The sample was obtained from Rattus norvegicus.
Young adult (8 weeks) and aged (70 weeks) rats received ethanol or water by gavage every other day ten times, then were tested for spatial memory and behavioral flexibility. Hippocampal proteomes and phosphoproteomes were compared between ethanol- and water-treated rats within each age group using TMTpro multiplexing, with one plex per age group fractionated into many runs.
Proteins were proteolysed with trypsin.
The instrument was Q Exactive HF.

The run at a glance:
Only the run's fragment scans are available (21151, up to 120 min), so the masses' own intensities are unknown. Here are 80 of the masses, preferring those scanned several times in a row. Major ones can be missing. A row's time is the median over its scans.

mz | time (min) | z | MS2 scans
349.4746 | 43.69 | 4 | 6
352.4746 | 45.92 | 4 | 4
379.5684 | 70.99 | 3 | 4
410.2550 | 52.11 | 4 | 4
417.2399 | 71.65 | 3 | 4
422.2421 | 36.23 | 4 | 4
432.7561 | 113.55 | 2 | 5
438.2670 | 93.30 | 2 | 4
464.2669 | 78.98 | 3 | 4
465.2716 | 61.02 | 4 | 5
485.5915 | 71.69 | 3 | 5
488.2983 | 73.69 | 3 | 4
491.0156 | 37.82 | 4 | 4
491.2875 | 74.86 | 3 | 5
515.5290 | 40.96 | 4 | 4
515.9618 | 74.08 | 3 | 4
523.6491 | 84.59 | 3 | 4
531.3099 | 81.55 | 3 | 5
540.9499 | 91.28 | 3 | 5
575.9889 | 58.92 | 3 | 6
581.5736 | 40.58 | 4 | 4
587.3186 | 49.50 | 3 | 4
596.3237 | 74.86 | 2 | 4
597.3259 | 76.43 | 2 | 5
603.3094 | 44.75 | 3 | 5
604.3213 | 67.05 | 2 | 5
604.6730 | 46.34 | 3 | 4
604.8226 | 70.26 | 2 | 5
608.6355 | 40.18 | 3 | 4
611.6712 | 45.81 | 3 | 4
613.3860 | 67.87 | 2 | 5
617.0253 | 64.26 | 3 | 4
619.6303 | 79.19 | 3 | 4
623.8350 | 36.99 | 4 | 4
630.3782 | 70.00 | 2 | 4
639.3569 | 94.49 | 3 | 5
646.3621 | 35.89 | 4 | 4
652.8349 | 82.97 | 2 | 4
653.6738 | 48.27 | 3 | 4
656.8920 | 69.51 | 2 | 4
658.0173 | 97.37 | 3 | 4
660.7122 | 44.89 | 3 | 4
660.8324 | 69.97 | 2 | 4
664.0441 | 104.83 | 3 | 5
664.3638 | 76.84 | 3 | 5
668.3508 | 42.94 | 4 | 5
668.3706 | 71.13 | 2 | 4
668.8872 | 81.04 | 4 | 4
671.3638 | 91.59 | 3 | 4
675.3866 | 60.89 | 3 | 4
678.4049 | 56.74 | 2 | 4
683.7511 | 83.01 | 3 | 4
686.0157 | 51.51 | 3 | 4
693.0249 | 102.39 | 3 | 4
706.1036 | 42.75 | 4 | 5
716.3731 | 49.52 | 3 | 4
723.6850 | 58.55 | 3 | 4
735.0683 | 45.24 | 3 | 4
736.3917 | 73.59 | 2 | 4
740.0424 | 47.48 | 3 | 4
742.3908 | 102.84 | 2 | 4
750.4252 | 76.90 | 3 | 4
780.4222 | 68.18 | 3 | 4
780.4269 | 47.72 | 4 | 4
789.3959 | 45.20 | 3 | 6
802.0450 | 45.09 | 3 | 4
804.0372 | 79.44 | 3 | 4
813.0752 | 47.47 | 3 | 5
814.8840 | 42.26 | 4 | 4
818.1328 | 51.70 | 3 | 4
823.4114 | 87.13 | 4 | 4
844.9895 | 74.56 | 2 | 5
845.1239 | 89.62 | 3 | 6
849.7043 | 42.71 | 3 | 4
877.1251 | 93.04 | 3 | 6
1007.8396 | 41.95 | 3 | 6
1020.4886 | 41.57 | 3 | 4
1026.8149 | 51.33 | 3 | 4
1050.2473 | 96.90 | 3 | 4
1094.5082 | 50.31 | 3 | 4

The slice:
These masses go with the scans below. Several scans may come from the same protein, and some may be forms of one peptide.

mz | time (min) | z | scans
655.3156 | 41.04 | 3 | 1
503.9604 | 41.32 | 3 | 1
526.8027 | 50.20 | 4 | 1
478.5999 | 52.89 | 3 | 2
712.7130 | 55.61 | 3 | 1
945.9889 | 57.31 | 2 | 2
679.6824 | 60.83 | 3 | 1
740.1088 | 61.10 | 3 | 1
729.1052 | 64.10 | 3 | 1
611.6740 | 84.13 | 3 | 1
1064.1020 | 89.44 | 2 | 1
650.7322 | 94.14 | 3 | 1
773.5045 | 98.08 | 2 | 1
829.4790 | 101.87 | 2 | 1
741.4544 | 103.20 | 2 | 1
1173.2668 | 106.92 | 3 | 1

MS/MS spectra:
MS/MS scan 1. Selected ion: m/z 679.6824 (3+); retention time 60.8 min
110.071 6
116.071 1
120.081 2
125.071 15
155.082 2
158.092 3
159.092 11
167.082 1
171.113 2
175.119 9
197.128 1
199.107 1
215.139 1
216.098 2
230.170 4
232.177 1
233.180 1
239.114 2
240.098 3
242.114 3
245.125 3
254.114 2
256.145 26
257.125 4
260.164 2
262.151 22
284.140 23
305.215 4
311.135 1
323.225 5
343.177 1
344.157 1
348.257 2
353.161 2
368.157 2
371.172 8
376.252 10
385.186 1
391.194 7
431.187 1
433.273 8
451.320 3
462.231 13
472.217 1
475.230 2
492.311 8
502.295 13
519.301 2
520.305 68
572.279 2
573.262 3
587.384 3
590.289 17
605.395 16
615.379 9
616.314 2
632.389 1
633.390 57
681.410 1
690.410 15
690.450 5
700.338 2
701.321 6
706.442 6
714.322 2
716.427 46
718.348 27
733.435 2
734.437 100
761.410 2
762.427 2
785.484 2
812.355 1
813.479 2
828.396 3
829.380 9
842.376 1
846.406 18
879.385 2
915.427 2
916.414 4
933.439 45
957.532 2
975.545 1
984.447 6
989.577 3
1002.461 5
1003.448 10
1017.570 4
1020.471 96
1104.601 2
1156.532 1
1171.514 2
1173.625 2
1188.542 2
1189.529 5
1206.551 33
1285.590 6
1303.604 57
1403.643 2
Rank 1: [TMTpro]-AGSITPWSSQQQAESR - 0.99
Source protein: RIKEN cDNA B630019K06 gene (Fbxl17l1, A0ABK0LW38)
Assigned peaks:
158.09  y1-NH3
159.09  immonium W
171.11  internal-TP-CO
175.12  y1
197.13  internal-IT-H2O
199.11  internal-TP
215.14  internal-IT
216.10  internal-SQ
245.13  y2-NH3
256.15  internal-PW-CO
257.13  internal-QQ
262.15  y2
284.14  internal-PW
305.22  tag ion
344.16  internal-SQQ
348.26  a1
353.16  internal-PWS-H2O
371.17  internal-PWS
376.25  b1
385.19  internal-TPW
391.19  y3
431.19  internal-SSQQ
433.27  b2
462.23  y4
472.22  internal-TPWS
492.31  a3
502.30  b3-H2O
520.31  b3
572.28  y5-H2O
573.26  y5-NH3
590.29  y5
605.40  a4
615.38  b4-H2O
633.39  b4
700.34  y6-H2O
701.32  y6-NH3
706.44  a5
714.32  internal-PWSSQQ
716.43  b5-H2O
718.35  y6
734.44  b5
813.48  b6-H2O
828.40  y7-H2O
829.38  y7-NH3
846.41  y7
915.43  y8-H2O
916.41  y8-NH3
933.44  y8
989.58  a7
1002.46  y9-H2O
1003.45  y9-NH3
1017.57  b7
1020.47  y9
1104.60  b8
1173.63  b9-H2O
1188.54  y10-H2O
1189.53  y10-NH3
1206.55  y10
1285.59  y11-H2O
1303.60  y11

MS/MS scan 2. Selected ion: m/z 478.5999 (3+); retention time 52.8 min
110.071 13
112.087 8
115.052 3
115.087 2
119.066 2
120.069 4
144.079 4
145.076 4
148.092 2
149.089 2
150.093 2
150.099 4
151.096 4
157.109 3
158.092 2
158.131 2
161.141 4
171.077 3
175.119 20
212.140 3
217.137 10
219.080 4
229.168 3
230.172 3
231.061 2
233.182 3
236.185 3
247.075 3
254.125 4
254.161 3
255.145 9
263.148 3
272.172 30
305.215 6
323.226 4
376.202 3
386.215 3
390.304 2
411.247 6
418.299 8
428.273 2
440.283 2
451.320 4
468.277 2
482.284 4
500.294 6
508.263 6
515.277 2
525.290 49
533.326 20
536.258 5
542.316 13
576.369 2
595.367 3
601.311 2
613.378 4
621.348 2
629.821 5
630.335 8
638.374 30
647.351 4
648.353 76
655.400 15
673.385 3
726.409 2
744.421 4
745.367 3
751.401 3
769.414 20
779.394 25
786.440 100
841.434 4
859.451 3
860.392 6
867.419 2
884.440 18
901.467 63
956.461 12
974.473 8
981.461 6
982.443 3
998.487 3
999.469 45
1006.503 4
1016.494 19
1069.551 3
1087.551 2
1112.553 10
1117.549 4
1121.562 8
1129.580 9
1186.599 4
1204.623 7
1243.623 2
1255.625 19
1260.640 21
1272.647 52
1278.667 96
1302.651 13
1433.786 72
Rank 1: [TMTpro]-LDDMINRPR - 0.99
Source protein: ubiquitinyl hydrolase 1 (Usp9x, A0A0G2K2C7)
Assigned peaks:
112.09  immonium R-NH3
157.11  y1-H2O
158.09  y1-NH3
175.12  y1
219.08  internal-DM-CO
231.06  internal-DD
247.08  internal-DM
254.16  y2-H2O
255.15  y2-NH3
263.15  y4-NH3²⁺
272.17  y2
305.22  tag ion
390.30  a1
411.25  y3-NH3
418.30  b1
428.27  y3
515.28  internal-MINR
525.29  y4-NH3
533.33  b2
542.32  y4
630.34  b8²⁺
638.37  y5-NH3
648.35  b3
655.40  y5
751.40  a4
769.41  y6-NH3
779.39  b4
786.44  y6
884.44  y7-NH3
901.47  y7
998.49  y8-H2O
999.47  y8-NH3
1016.49  y8
1433.79  p

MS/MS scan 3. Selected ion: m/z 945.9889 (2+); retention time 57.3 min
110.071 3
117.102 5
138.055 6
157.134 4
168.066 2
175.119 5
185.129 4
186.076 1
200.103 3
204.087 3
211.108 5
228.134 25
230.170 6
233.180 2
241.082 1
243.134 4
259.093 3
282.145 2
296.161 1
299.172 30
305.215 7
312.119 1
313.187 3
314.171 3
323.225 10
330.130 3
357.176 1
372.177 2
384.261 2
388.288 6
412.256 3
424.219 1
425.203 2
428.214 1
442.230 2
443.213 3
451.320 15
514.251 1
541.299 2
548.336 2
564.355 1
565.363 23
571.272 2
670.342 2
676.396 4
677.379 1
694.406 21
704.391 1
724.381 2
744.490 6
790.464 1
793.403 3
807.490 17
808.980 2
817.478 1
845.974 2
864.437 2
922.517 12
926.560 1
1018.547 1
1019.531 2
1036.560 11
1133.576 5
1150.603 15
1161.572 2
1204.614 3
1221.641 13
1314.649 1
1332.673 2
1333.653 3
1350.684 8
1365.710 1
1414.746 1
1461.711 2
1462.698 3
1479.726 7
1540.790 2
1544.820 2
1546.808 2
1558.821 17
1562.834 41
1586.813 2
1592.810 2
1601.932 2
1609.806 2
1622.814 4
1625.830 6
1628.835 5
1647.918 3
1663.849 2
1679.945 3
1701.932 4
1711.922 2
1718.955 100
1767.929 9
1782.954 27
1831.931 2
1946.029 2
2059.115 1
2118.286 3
Rank 1: VQALEEANNDLENK[TMTpro] - 0.99
Source protein: Keratin, type I cytoskeletal 9 (KRT9, P35527, Homo sapiens) (or a close relative), a common contaminant
Assigned peaks:
211.11  b2-NH3
228.13  b2
282.15  b3-NH3
296.16  internal-ALE-H2O
299.17  b3
305.22  tag ion
312.12  internal-EEA-H2O
313.19  internal-QAL
314.17  internal-ALE
330.13  internal-EEA
357.18  internal-LEN
372.18  internal-LEE
384.26  a4
412.26  b4
442.23  internal-QALE
443.21  internal-ALEE
451.32  y1
541.30  b5
548.34  y2-NH3
565.36  y2
670.34  b6
676.40  y3-H2O
677.38  y3-NH3
694.41  y3
790.46  y4-NH3
807.49  y4
922.52  y5
1018.55  y6-H2O
1019.53  y6-NH3
1036.56  y6
1133.58  y7-NH3
1150.60  y7
1204.61  y8-NH3
1221.64  y8
1332.67  y9-H2O
1333.65  y9-NH3
1350.68  y9
1461.71  y10-H2O
1462.70  y10-NH3
1479.73  y10
1592.81  y11
1663.85  y12

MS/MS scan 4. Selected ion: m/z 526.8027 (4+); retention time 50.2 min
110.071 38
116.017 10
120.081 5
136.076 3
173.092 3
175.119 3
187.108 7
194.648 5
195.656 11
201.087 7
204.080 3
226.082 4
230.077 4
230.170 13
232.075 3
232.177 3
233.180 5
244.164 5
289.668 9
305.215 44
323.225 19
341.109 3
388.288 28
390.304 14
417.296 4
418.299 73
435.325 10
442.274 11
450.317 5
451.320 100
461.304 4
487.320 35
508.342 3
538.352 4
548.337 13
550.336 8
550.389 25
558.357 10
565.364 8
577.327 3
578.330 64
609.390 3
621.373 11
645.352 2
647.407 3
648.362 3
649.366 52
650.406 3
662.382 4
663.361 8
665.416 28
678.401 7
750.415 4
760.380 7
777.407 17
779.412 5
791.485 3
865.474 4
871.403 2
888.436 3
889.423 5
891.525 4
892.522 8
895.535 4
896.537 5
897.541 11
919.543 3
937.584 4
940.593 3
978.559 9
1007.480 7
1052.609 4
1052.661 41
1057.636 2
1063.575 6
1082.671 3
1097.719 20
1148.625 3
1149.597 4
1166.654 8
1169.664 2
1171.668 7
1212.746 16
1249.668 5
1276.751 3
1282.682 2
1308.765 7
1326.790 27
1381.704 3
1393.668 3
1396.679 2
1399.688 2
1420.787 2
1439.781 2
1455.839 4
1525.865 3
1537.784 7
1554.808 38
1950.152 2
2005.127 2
Rank 1: [TMTpro]-IC[Carbamidomethyl]AENDK[TMTpro]DVK[TMTpro] - 0.99
Source protein: E3 ubiquitin-protein ligase CBL (Cbl, A0A8I6G3R2)
Assigned peaks:
173.09  internal-AE-CO
201.09  internal-AE
204.08  internal-C[Carbamidomethyl]A-CO
230.08  internal-ND
232.08  internal-C[Carbamidomethyl]A
305.22  tag ion
390.30  a1
418.30  b1
451.32  y1
548.34  internal-DK[TMTpro]
550.34  a2
550.39  y2
578.33  b2
621.37  a3
647.41  y3-H2O
649.37  b3
662.38  internal-NDK[TMTpro]
663.36  internal-DK[TMTpro]D
665.42  y3
777.41  internal-NDK[TMTpro]D
1007.48  b6
1097.72  y4
1212.75  y5
1326.79  y6
1439.78  b7
1455.84  y7
1537.78  b8-NH3
1554.81  b8

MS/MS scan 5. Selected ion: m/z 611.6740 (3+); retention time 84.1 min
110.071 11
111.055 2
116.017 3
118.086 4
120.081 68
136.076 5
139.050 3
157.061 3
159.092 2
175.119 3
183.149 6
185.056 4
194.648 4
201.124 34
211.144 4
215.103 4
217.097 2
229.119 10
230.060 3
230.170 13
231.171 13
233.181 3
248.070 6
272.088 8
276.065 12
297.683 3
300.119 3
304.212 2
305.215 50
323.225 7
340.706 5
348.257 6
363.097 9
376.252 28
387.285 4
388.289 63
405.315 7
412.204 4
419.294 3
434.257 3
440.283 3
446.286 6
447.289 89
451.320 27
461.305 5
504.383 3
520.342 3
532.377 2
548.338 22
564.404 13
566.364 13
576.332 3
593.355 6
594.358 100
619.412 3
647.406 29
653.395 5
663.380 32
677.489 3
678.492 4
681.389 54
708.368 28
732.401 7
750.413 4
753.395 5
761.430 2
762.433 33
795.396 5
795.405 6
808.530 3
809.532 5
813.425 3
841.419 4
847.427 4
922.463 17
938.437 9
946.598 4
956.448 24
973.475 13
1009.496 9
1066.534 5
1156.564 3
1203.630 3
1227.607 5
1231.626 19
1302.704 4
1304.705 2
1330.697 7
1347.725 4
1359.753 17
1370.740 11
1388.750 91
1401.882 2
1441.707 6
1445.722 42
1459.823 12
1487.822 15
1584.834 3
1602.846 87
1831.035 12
Rank 1: [TMTpro]-AAFSC[Carbamidomethyl]DK[TMTpro]VDIV - 0.99
Source protein: Glyceraldehyde-3-phosphate dehydrogenase (Gapdh, P04797)
Assigned peaks:
118.09  y1
120.08  immonium F
201.12  internal-DI-CO
215.10  internal-VD
229.12  internal-DI
230.06  internal-SC[Carbamidomethyl]-H2O
231.17  y2
248.07  internal-SC[Carbamidomethyl]
276.07  internal-C[Carbamidomethyl]D
305.22  tag ion
348.26  a1
363.10  internal-SC[Carbamidomethyl]D
376.25  b1
419.29  a2
447.29  b2
504.38  internal-K[TMTpro]V-CO
520.34  internal-DK[TMTpro]-CO
532.38  internal-K[TMTpro]V
548.34  internal-DK[TMTpro]
566.36  a3
594.36  b3
647.41  internal-DK[TMTpro]V
653.40  a4
663.38  b4-H2O
681.39  b4
708.37  internal-C[Carbamidomethyl]DK[TMTpro]
762.43  internal-DK[TMTpro]VD
795.40  internal-SC[Carbamidomethyl]DK[TMTpro]
813.43  a5
841.42  b5
938.44  b6-H2O
956.45  b6
1370.74  b7-H2O
1388.75  b7
1459.82  a8
1487.82  b8
1584.83  b9-H2O
1602.85  b9

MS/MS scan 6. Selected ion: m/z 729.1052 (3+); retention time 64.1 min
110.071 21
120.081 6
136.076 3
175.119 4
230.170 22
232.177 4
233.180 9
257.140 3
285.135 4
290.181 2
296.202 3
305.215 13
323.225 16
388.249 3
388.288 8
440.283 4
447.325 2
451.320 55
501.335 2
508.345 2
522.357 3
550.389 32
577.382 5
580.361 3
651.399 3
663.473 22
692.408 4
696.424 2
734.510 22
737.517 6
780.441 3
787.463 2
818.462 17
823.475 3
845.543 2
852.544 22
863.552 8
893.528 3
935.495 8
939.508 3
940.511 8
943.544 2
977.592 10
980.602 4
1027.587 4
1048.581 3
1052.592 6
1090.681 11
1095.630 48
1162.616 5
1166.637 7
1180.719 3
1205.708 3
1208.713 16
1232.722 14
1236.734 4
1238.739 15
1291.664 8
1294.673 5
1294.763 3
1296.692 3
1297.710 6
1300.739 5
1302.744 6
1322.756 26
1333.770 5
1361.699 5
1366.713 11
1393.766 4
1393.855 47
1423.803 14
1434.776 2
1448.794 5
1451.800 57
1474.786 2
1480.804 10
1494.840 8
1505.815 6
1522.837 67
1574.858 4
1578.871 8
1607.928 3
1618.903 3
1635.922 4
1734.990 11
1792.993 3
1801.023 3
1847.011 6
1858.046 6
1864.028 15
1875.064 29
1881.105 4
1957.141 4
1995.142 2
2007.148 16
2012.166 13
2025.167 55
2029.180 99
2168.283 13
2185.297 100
Rank 1: [TMTpro]-K[TMTpro]DQDLNEALVK[TMTpro] - 0.99
Source protein: Myosin phosphatase Rho interacting protein (Mprip, A0A0G2JUR5)
Assigned peaks:
305.22  tag ion
451.32  y1
550.39  y2
663.47  y3
734.51  y4
737.52  b1
818.46  b9²⁺
845.54  y5-H2O
852.54  b2
863.55  y5
977.59  y6
980.60  b3
1090.68  y7
1095.63  b4
1180.72  a5
1205.71  y8
1208.71  b5
1294.76  a6
1322.76  b6
1333.77  y9
1423.80  a7
1434.78  b7-NH3
1448.79  y10
1451.80  b7
1494.84  a8
1505.82  b8-NH3
1522.84  b8
1607.93  a9
1618.90  b9-NH3
1635.92  b9
1734.99  b10
2185.30  p

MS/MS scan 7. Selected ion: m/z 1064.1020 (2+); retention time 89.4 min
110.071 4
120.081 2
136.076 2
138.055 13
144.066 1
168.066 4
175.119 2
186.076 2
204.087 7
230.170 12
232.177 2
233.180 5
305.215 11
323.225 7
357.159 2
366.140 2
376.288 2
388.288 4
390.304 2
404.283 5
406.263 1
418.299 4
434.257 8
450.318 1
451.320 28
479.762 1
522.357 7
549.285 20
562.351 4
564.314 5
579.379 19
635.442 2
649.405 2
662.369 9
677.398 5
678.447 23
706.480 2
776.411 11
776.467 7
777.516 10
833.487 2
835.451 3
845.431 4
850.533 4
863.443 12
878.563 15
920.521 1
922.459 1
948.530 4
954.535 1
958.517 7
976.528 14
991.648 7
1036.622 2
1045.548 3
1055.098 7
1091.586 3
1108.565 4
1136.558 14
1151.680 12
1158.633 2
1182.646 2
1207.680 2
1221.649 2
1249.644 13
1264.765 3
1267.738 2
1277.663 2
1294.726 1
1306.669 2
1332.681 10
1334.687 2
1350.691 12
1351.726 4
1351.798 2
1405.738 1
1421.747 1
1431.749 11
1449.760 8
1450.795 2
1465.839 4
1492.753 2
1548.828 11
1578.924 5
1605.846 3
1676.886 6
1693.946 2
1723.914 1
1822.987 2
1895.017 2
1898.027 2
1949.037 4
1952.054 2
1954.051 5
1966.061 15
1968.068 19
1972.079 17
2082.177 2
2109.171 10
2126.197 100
Rank 1: [TMTpro]-EDINSLC[Carbamidomethyl]LTVVQK[TMTpro] - 0.99
Source protein: Hydroxymethylglutaryl-CoA synthase, cytoplasmic (Hmgcs1, P17425)
Assigned peaks:
305.22  tag ion
406.26  a1
434.26  b1
451.32  y1
549.29  b2
562.35  y2-NH3
579.38  y2
662.37  b3
678.45  y3
776.41  b4
777.52  y4
835.45  a5
845.43  b5-H2O
863.44  b5
878.56  y5
948.53  a6
958.52  b6-H2O
976.53  b6
991.65  y6
1055.10  p-H2O²⁺
1108.57  a7
1136.56  b7
1151.68  y7
1221.65  a8
1249.64  b8
1264.77  y8
1332.68  b9-H2O
1350.69  b9
1351.80  y9
1431.75  b10-H2O
1449.76  b10
1465.84  y10
1548.83  b11
1578.92  y11
1676.89  b12
1693.95  y12

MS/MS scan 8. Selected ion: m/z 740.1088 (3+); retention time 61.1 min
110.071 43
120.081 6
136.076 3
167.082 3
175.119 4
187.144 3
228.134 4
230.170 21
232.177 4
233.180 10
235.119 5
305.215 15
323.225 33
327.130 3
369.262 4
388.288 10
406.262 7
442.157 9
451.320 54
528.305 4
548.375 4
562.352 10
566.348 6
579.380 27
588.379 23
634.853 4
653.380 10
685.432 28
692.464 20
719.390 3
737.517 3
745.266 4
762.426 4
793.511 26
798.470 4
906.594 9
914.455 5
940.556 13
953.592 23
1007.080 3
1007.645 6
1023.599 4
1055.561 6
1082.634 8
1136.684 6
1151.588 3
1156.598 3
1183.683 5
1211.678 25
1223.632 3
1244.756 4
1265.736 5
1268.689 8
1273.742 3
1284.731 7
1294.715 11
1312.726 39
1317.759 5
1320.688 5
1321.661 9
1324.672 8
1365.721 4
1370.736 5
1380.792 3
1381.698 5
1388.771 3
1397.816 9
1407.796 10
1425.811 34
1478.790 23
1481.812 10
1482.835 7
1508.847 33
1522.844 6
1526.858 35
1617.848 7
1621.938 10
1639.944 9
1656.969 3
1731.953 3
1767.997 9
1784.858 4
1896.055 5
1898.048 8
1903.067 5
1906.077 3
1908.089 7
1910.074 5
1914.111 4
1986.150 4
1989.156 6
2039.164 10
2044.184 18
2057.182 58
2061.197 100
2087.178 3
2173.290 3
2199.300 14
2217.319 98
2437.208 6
Rank 1: [TMTpro]-K[TMTpro]TDEETLTLQK[TMTpro] - 0.99
Source protein: Scavenger receptor class A, member 3 (Scara3, D3ZPA7)
Assigned peaks:
305.22  tag ion
369.26  b1²⁺
451.32  y1
562.35  y2-NH3
579.38  y2
692.46  y3
737.52  b1
793.51  y4
906.59  y5
953.59  b3
1007.65  y6
1082.63  b4
1136.68  y7
1183.68  a5
1211.68  b5
1265.74  y8
1284.73  a6
1294.72  b6-H2O
1312.73  b6
1397.82  a7
1407.80  b7-H2O
1425.81  b7
1481.81  y10
1508.85  b8-H2O
1526.86  b8
1621.94  b9-H2O
1639.94  b9
1768.00  b10

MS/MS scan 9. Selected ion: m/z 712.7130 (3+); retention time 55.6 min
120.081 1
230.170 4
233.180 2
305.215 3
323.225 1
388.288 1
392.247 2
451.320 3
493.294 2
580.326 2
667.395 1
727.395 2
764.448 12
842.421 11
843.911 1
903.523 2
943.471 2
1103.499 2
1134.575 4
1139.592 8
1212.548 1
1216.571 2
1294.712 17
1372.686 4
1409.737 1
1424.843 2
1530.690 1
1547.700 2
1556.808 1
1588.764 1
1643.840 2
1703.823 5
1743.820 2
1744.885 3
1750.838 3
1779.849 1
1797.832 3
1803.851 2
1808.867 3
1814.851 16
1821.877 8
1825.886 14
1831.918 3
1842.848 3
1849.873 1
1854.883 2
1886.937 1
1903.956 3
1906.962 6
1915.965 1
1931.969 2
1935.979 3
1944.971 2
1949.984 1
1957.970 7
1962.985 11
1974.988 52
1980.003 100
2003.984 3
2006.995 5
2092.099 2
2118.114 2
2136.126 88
Rank 1: [TMTpro]-STSFDTC[Carbamidomethyl]LRPSEK[TMTpro] - 0.99
Source protein: Myosin phosphatase Rho interacting protein (Mprip, A0A0G2JUR5)
Assigned peaks:
120.08  immonium F
305.22  tag ion
392.25  b1
451.32  y1
493.29  b2
580.33  b3
667.40  y3
727.40  b4
764.45  y4
842.42  b5
903.52  y5-NH3
943.47  b6
1103.50  b7
1294.71  y8
1372.69  b9
1409.74  y9
1556.81  y10
1643.84  y11
1744.89  y12
2136.13  p

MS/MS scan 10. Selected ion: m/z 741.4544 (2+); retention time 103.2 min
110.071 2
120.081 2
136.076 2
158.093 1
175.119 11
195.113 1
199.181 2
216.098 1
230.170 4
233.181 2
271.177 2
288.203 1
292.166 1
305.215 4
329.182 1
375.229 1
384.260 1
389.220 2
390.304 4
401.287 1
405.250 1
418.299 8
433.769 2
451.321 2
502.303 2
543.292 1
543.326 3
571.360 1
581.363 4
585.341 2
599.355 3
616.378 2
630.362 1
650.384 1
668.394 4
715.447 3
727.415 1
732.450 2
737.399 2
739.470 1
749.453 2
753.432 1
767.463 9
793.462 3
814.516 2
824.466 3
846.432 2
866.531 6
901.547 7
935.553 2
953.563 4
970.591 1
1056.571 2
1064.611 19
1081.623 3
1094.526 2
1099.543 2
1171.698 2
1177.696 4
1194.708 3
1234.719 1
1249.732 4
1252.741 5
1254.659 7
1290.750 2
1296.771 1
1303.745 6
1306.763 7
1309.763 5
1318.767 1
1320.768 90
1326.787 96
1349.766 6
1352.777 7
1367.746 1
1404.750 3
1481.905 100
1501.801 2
Rank 1: [TMTpro]-LYSVVSQLIR - 0.99
Source protein: ubiquitinyl hydrolase 1 (Usp9x, A0A0G2K2C7)
Assigned peaks:
136.08  immonium Y
158.09  y1-NH3
175.12  y1
271.18  y2-NH3
288.20  y2
305.22  tag ion
329.18  internal-SQL
384.26  y3-NH3
390.30  a1
401.29  y3
418.30  b1
581.36  b2
599.36  y5-NH3
616.38  y5
650.38  b3-H2O
668.39  b3
715.45  y6
732.45  p-H2O²⁺
739.47  a4
749.45  b4-H2O
767.46  b4
814.52  y7
866.53  b5
901.55  y8
935.55  b6-H2O
953.56  b6
1064.61  y9
1081.62  b7
1194.71  b8
1481.91  p

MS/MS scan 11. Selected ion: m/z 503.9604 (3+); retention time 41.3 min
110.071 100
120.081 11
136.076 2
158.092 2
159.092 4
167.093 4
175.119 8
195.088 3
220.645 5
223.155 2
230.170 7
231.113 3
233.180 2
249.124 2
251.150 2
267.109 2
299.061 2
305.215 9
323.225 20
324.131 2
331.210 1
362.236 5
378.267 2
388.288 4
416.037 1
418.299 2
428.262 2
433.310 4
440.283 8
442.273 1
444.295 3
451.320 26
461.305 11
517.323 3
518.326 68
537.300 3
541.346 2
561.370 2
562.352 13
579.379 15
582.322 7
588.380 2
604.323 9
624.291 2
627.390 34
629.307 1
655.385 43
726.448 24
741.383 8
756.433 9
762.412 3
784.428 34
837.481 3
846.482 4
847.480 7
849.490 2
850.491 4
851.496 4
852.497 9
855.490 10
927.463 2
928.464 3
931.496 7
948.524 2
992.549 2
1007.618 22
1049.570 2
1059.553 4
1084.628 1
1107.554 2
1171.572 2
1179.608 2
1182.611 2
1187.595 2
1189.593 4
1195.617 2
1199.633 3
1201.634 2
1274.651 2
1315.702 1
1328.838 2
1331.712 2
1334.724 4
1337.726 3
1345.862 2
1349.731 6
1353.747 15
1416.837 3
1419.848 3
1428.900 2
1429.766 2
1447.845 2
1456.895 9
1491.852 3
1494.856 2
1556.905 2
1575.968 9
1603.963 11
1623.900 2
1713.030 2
Rank 1: [TMTpro]-GVGHEFQK[TMTpro] - 0.99
Source protein: Ral GTPase-activating protein subunit alpha-1 (Ralgapa1, O55007)
Assigned peaks:
110.07  immonium H
120.08  immonium F
167.09  internal-GH-CO
195.09  internal-GH
267.11  internal-HE
305.22  tag ion
324.13  internal-GHE
362.24  b1
433.31  a2
451.32  y1
461.31  b2
518.33  b3
561.37  y2-H2O
562.35  y2-NH3
579.38  y2
627.39  a4
655.39  b4
726.45  y3
756.43  a5
784.43  b5
837.48  y4-H2O
855.49  y4
931.50  b6
992.55  y5
1049.57  y6
1059.55  b7

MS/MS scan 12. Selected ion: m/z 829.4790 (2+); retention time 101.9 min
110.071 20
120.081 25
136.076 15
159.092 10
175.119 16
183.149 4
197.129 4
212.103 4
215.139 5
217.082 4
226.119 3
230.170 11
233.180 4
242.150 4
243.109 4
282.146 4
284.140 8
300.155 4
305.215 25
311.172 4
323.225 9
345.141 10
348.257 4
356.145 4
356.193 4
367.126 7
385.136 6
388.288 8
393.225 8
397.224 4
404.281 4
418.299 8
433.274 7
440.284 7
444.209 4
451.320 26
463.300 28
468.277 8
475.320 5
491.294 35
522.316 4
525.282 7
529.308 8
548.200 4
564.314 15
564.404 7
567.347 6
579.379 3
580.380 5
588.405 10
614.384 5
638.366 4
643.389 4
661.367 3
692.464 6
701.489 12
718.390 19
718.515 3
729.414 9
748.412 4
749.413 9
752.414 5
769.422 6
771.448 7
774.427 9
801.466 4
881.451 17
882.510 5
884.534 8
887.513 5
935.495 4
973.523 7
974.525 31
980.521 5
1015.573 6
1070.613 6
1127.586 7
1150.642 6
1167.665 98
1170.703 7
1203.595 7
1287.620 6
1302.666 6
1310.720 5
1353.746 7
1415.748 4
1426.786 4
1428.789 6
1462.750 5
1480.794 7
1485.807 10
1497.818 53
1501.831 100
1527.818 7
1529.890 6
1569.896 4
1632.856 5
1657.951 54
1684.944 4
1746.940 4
Rank 1: [TMTpro]-WPWIQINLQR - 0.99
Source protein: EGF-like repeat and discoidin I-like domain-containing protein 3 (Edil3, A6I4M7)
Assigned peaks:
159.09  immonium W
175.12  y1
305.22  tag ion
356.19  internal-QIN
397.22  internal-PWI
463.30  a1
491.29  b1
525.28  internal-PWIQ
638.37  internal-PWIQI
643.39  y5
752.41  internal-PWIQIN
771.45  y6
774.43  b3
884.53  y7
887.51  b4
1015.57  b5
1070.61  y8
1150.64  y9-NH3
1167.67  y9
1657.95  p

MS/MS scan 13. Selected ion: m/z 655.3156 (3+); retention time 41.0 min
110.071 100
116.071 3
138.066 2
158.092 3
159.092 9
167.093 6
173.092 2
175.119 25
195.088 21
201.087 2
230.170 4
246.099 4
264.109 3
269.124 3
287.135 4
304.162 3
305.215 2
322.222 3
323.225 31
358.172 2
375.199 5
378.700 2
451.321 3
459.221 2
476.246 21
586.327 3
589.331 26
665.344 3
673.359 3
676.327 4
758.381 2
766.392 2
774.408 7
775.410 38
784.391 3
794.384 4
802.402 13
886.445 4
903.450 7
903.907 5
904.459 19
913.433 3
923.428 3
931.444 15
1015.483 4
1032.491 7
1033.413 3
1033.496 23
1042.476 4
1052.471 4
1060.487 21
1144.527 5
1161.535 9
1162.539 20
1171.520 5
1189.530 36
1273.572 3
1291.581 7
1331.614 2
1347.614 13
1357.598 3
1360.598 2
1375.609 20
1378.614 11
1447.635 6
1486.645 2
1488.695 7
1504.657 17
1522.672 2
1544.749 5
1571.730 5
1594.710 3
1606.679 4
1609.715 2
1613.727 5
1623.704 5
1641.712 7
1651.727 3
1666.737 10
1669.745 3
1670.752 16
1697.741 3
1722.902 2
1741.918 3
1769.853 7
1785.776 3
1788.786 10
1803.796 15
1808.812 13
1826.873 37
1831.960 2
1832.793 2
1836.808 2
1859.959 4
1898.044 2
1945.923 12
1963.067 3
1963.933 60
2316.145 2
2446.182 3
Rank 1: [TMTpro]-HGSSEEEEWLTAER - 0.99
Source protein: ubiquitinyl hydrolase 1 (Usp9x, A0A0G2K2C7)
Assigned peaks:
110.07  immonium H
158.09  y1-NH3
159.09  immonium W
173.09  internal-TA
175.12  y1
201.09  internal-AE
287.14  y2-NH3
304.16  y2
305.22  tag ion
358.17  y3-NH3
375.20  y3
459.22  y4-NH3
476.25  y4
586.33  b3
589.33  y5
673.36  b4
758.38  y6-NH3
774.41  a5
775.41  y6
784.39  b5-H2O
802.40  b5
886.45  y7-H2O
903.45  a6
904.46  y7
913.43  b6-H2O
931.44  b6
1015.48  y8-H2O
1032.49  a7
1033.50  y8
1042.48  b7-H2O
1060.49  b7
1144.53  y9-H2O
1161.54  a8
1162.54  y9
1171.52  b8-H2O
1189.53  b8
1273.57  y10-H2O
1291.58  y10
1347.61  a9
1357.60  b9-H2O
1360.60  y11-H2O
1375.61  b9
1378.61  y11
1447.64  y12-H2O
1488.70  b10
1504.66  y13-H2O
1522.67  y13
1571.73  b11-H2O
1963.93  p

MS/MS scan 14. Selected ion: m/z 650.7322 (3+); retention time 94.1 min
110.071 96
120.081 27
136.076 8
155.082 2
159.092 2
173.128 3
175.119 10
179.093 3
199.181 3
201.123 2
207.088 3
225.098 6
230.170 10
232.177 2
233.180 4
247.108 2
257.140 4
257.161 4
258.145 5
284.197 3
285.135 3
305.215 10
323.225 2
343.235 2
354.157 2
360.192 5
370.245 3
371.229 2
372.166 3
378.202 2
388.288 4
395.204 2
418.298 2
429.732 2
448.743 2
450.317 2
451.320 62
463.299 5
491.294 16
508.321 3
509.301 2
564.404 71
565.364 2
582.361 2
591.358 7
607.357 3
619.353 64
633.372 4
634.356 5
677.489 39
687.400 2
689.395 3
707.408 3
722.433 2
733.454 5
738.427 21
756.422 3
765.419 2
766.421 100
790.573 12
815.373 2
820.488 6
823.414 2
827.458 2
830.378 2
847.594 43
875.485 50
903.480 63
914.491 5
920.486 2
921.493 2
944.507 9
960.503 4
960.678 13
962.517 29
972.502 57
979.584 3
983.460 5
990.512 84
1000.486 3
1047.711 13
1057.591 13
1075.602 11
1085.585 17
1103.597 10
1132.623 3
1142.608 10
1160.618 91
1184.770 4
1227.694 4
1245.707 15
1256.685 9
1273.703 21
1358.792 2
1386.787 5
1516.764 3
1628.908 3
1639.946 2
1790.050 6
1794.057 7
Rank 1: [TMTpro]-WQFHSIGLILK[TMTpro] - 0.99
Source protein: Ral GTPase-activating protein subunit alpha-1 (Ralgapa1, O55007)
Assigned peaks:
110.07  immonium H
120.08  immonium F
159.09  immonium W
173.13  internal-SI-CO
201.12  internal-SI
207.09  internal-HS-H2O
225.10  internal-HS
257.14  internal-FH-CO
258.15  internal-SIG
284.20  internal-IGL
285.14  internal-FH
305.22  tag ion
354.16  internal-FHS-H2O
371.23  internal-SIGL
372.17  internal-FHS
395.20  internal-HSIG
451.32  y1
463.30  a1
491.29  b1
564.40  y2
591.36  a2
619.35  b2
677.49  y3
738.43  a3
766.42  b3
790.57  y4
847.59  y5
875.49  a4
903.48  b4
960.68  y6
962.52  a5
972.50  b5-H2O
990.51  b5
1047.71  y7
1075.60  a6
1085.59  b6-H2O
1103.60  b6
1132.62  a7
1142.61  b7-H2O
1160.62  b7
1184.77  y8
1245.71  a8
1256.69  b8-NH3
1273.70  b8
1358.79  a9
1386.79  b9

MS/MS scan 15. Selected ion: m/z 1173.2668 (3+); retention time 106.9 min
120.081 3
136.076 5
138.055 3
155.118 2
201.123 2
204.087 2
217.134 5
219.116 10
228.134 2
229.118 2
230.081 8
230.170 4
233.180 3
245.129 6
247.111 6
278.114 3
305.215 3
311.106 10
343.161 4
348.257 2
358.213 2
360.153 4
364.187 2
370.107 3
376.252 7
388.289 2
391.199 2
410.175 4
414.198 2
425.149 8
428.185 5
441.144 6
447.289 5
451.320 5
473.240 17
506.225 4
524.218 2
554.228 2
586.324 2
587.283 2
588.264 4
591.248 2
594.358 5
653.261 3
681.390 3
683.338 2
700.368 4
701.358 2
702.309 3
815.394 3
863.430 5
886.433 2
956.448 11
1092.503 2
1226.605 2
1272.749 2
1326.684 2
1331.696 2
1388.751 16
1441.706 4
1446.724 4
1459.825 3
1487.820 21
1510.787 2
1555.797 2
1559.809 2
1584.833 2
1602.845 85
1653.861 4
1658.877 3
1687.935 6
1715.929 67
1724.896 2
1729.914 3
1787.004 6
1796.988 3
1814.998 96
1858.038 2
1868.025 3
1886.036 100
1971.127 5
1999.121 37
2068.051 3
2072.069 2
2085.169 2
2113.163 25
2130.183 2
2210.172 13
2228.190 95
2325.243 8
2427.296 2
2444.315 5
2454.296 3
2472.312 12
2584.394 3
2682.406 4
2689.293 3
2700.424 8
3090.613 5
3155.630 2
Compared with scan 5, the neutral mass is about 1684.78 Da heavier. Recurring here: that scan's b1, b2, b3, b4, b6, b7, b8 and b9.
Rank 1: [TMTpro]-AAFSC[Carbamidomethyl]DK[TMTpro]VDIVAINDPFIDLNYM[Oxidation]VY - 0.99
Source protein: Glyceraldehyde-3-phosphate dehydrogenase (Gapdh, P04797)
Assigned peaks:
120.08  immonium F
136.08  immonium Y
201.12  internal-DI-CO
217.13  internal-PF-CO
219.12  internal-M[Oxidation]V-CO
228.13  internal-IN
229.12  internal-DI
245.13  internal-PF
247.11  internal-M[Oxidation]V
278.11  internal-NY
305.22  tag ion
311.11  internal-YM[Oxidation]
343.16  internal-IND
348.26  a1
358.21  internal-PFI
360.15  internal-DPF
364.19  y3-CH4SO
376.25  b1
391.20  internal-LNY
410.18  y3-H2O
414.20  internal-AIND
425.15  internal-NYM[Oxidation]
428.19  y3
447.29  b2
473.24  internal-DPFI
506.23  internal-DLNY
524.22  internal-NYM[Oxidation]V
586.32  internal-PFIDL
591.25  y4
594.36  b3
681.39  b4
700.37  internal-PFIDLN
956.45  b6
1226.61  y10-CH4SO
1388.75  b7
1459.83  a8
1487.82  b8
1584.83  b9-H2O
1602.85  b9
1687.94  a10
1715.93  b10
1787.00  a11
1796.99  b11-H2O
1815.00  b11
1858.04  a12
1868.03  b12-H2O
1886.04  b12
1971.13  a13
1999.12  b13
2085.17  a14
2113.16  b14
2210.17  b15-H2O
2228.19  b15
2325.24  b16
2444.32  a17
2454.30  b17-H2O
2472.31  b17
2682.41  b19-H2O
2700.42  b19
3090.61  b22

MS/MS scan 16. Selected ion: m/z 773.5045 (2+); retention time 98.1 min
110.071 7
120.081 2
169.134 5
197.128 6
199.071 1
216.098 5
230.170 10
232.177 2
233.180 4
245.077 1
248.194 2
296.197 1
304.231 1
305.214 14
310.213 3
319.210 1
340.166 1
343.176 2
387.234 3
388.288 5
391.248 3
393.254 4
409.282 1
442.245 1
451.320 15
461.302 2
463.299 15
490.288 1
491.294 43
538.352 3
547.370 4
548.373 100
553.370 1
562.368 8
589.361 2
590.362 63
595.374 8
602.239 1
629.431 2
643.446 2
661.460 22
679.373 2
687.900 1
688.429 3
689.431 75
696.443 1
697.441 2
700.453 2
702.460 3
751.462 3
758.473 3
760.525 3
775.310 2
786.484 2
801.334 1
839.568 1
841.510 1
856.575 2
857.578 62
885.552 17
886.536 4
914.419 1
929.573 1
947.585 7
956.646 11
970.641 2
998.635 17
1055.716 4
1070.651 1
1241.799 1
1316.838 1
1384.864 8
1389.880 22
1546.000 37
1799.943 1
Rank 1: [TMTpro]-WVVPVLPK[TMTpro] - 0.99
Source protein: ubiquitinyl hydrolase 1 (Usp9x, A0A0G2K2C7)
Assigned peaks:
169.13  internal-VP-CO
197.13  internal-VP
296.20  internal-VVP
305.21  tag ion
310.21  internal-PVL
409.28  internal-VPVL
451.32  y1
463.30  a1
491.29  b1
548.37  y2
562.37  a2
590.36  b2
643.45  y3-H2O
661.46  y3
689.43  b3
760.53  y4
786.48  b4
857.58  y5
885.55  b5
956.65  y6
970.64  a6
998.64  b6
1055.72  y7
1546.00  p

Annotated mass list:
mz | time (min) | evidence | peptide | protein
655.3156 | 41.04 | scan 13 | [TMTpro]-HGSSEEEEWLTAER | Usp9x
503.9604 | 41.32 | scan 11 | [TMTpro]-GVGHEFQK[TMTpro] | Ralgapa1
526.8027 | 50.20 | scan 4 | [TMTpro]-IC[Carbamidomethyl]AENDK[TMTpro]DVK[TMTpro] | Cbl
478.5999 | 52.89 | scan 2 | [TMTpro]-LDDMINRPR | Usp9x
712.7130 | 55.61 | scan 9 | [TMTpro]-STSFDTC[Carbamidomethyl]LRPSEK[TMTpro] | Mprip
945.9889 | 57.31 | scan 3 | VQALEEANNDLENK[TMTpro] | KRT9 of Homo sapiens (or a close relative), a contaminant
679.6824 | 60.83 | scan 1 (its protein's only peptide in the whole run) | [TMTpro]-AGSITPWSSQQQAESR | Fbxl17l1 (rests on one peptide)
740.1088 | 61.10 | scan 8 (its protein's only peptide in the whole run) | [TMTpro]-K[TMTpro]TDEETLTLQK[TMTpro] | Scara3 (rests on one peptide)
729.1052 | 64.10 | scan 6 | [TMTpro]-K[TMTpro]DQDLNEALVK[TMTpro] | Mprip
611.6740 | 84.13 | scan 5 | [TMTpro]-AAFSC[Carbamidomethyl]DK[TMTpro]VDIV | Gapdh
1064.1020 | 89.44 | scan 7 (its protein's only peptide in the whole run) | [TMTpro]-EDINSLC[Carbamidomethyl]LTVVQK[TMTpro] | Hmgcs1 (rests on one peptide)
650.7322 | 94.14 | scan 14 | [TMTpro]-WQFHSIGLILK[TMTpro] | Ralgapa1
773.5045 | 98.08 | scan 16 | [TMTpro]-WVVPVLPK[TMTpro] | Usp9x
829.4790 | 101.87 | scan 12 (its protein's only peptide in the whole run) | [TMTpro]-WPWIQINLQR | Edil3 (rests on one peptide)
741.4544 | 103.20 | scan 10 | [TMTpro]-LYSVVSQLIR | Usp9x
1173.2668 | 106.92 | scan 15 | [TMTpro]-AAFSC[Carbamidomethyl]DK[TMTpro]VDIVAINDPFIDLNYM[Oxidation]VY | Gapdh

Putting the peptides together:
- Scans 2, 10, 13 and 16: 4 peptides of ubiquitinyl hydrolase 1 (Usp9x, A0A0G2K2C7). These scans cover residues 75-91, 372-385 and 2233-2242 of its 2559 residues.
- Scans 5 and 15: 2 peptides of Glyceraldehyde-3-phosphate dehydrogenase (Gapdh, P04797). These scans cover residues 19-43 of its 333 residues.
- Scans 6 and 9: 2 peptides of Myosin phosphatase Rho interacting protein (Mprip, A0A0G2JUR5). These scans cover residues 623-635 and 1188-1198 of its 2428 residues.
- Scans 11 and 14: 2 peptides of Ral GTPase-activating protein subunit alpha-1 (Ralgapa1, O55007). These scans cover residues 103-113 and 701-708 of its 2035 residues.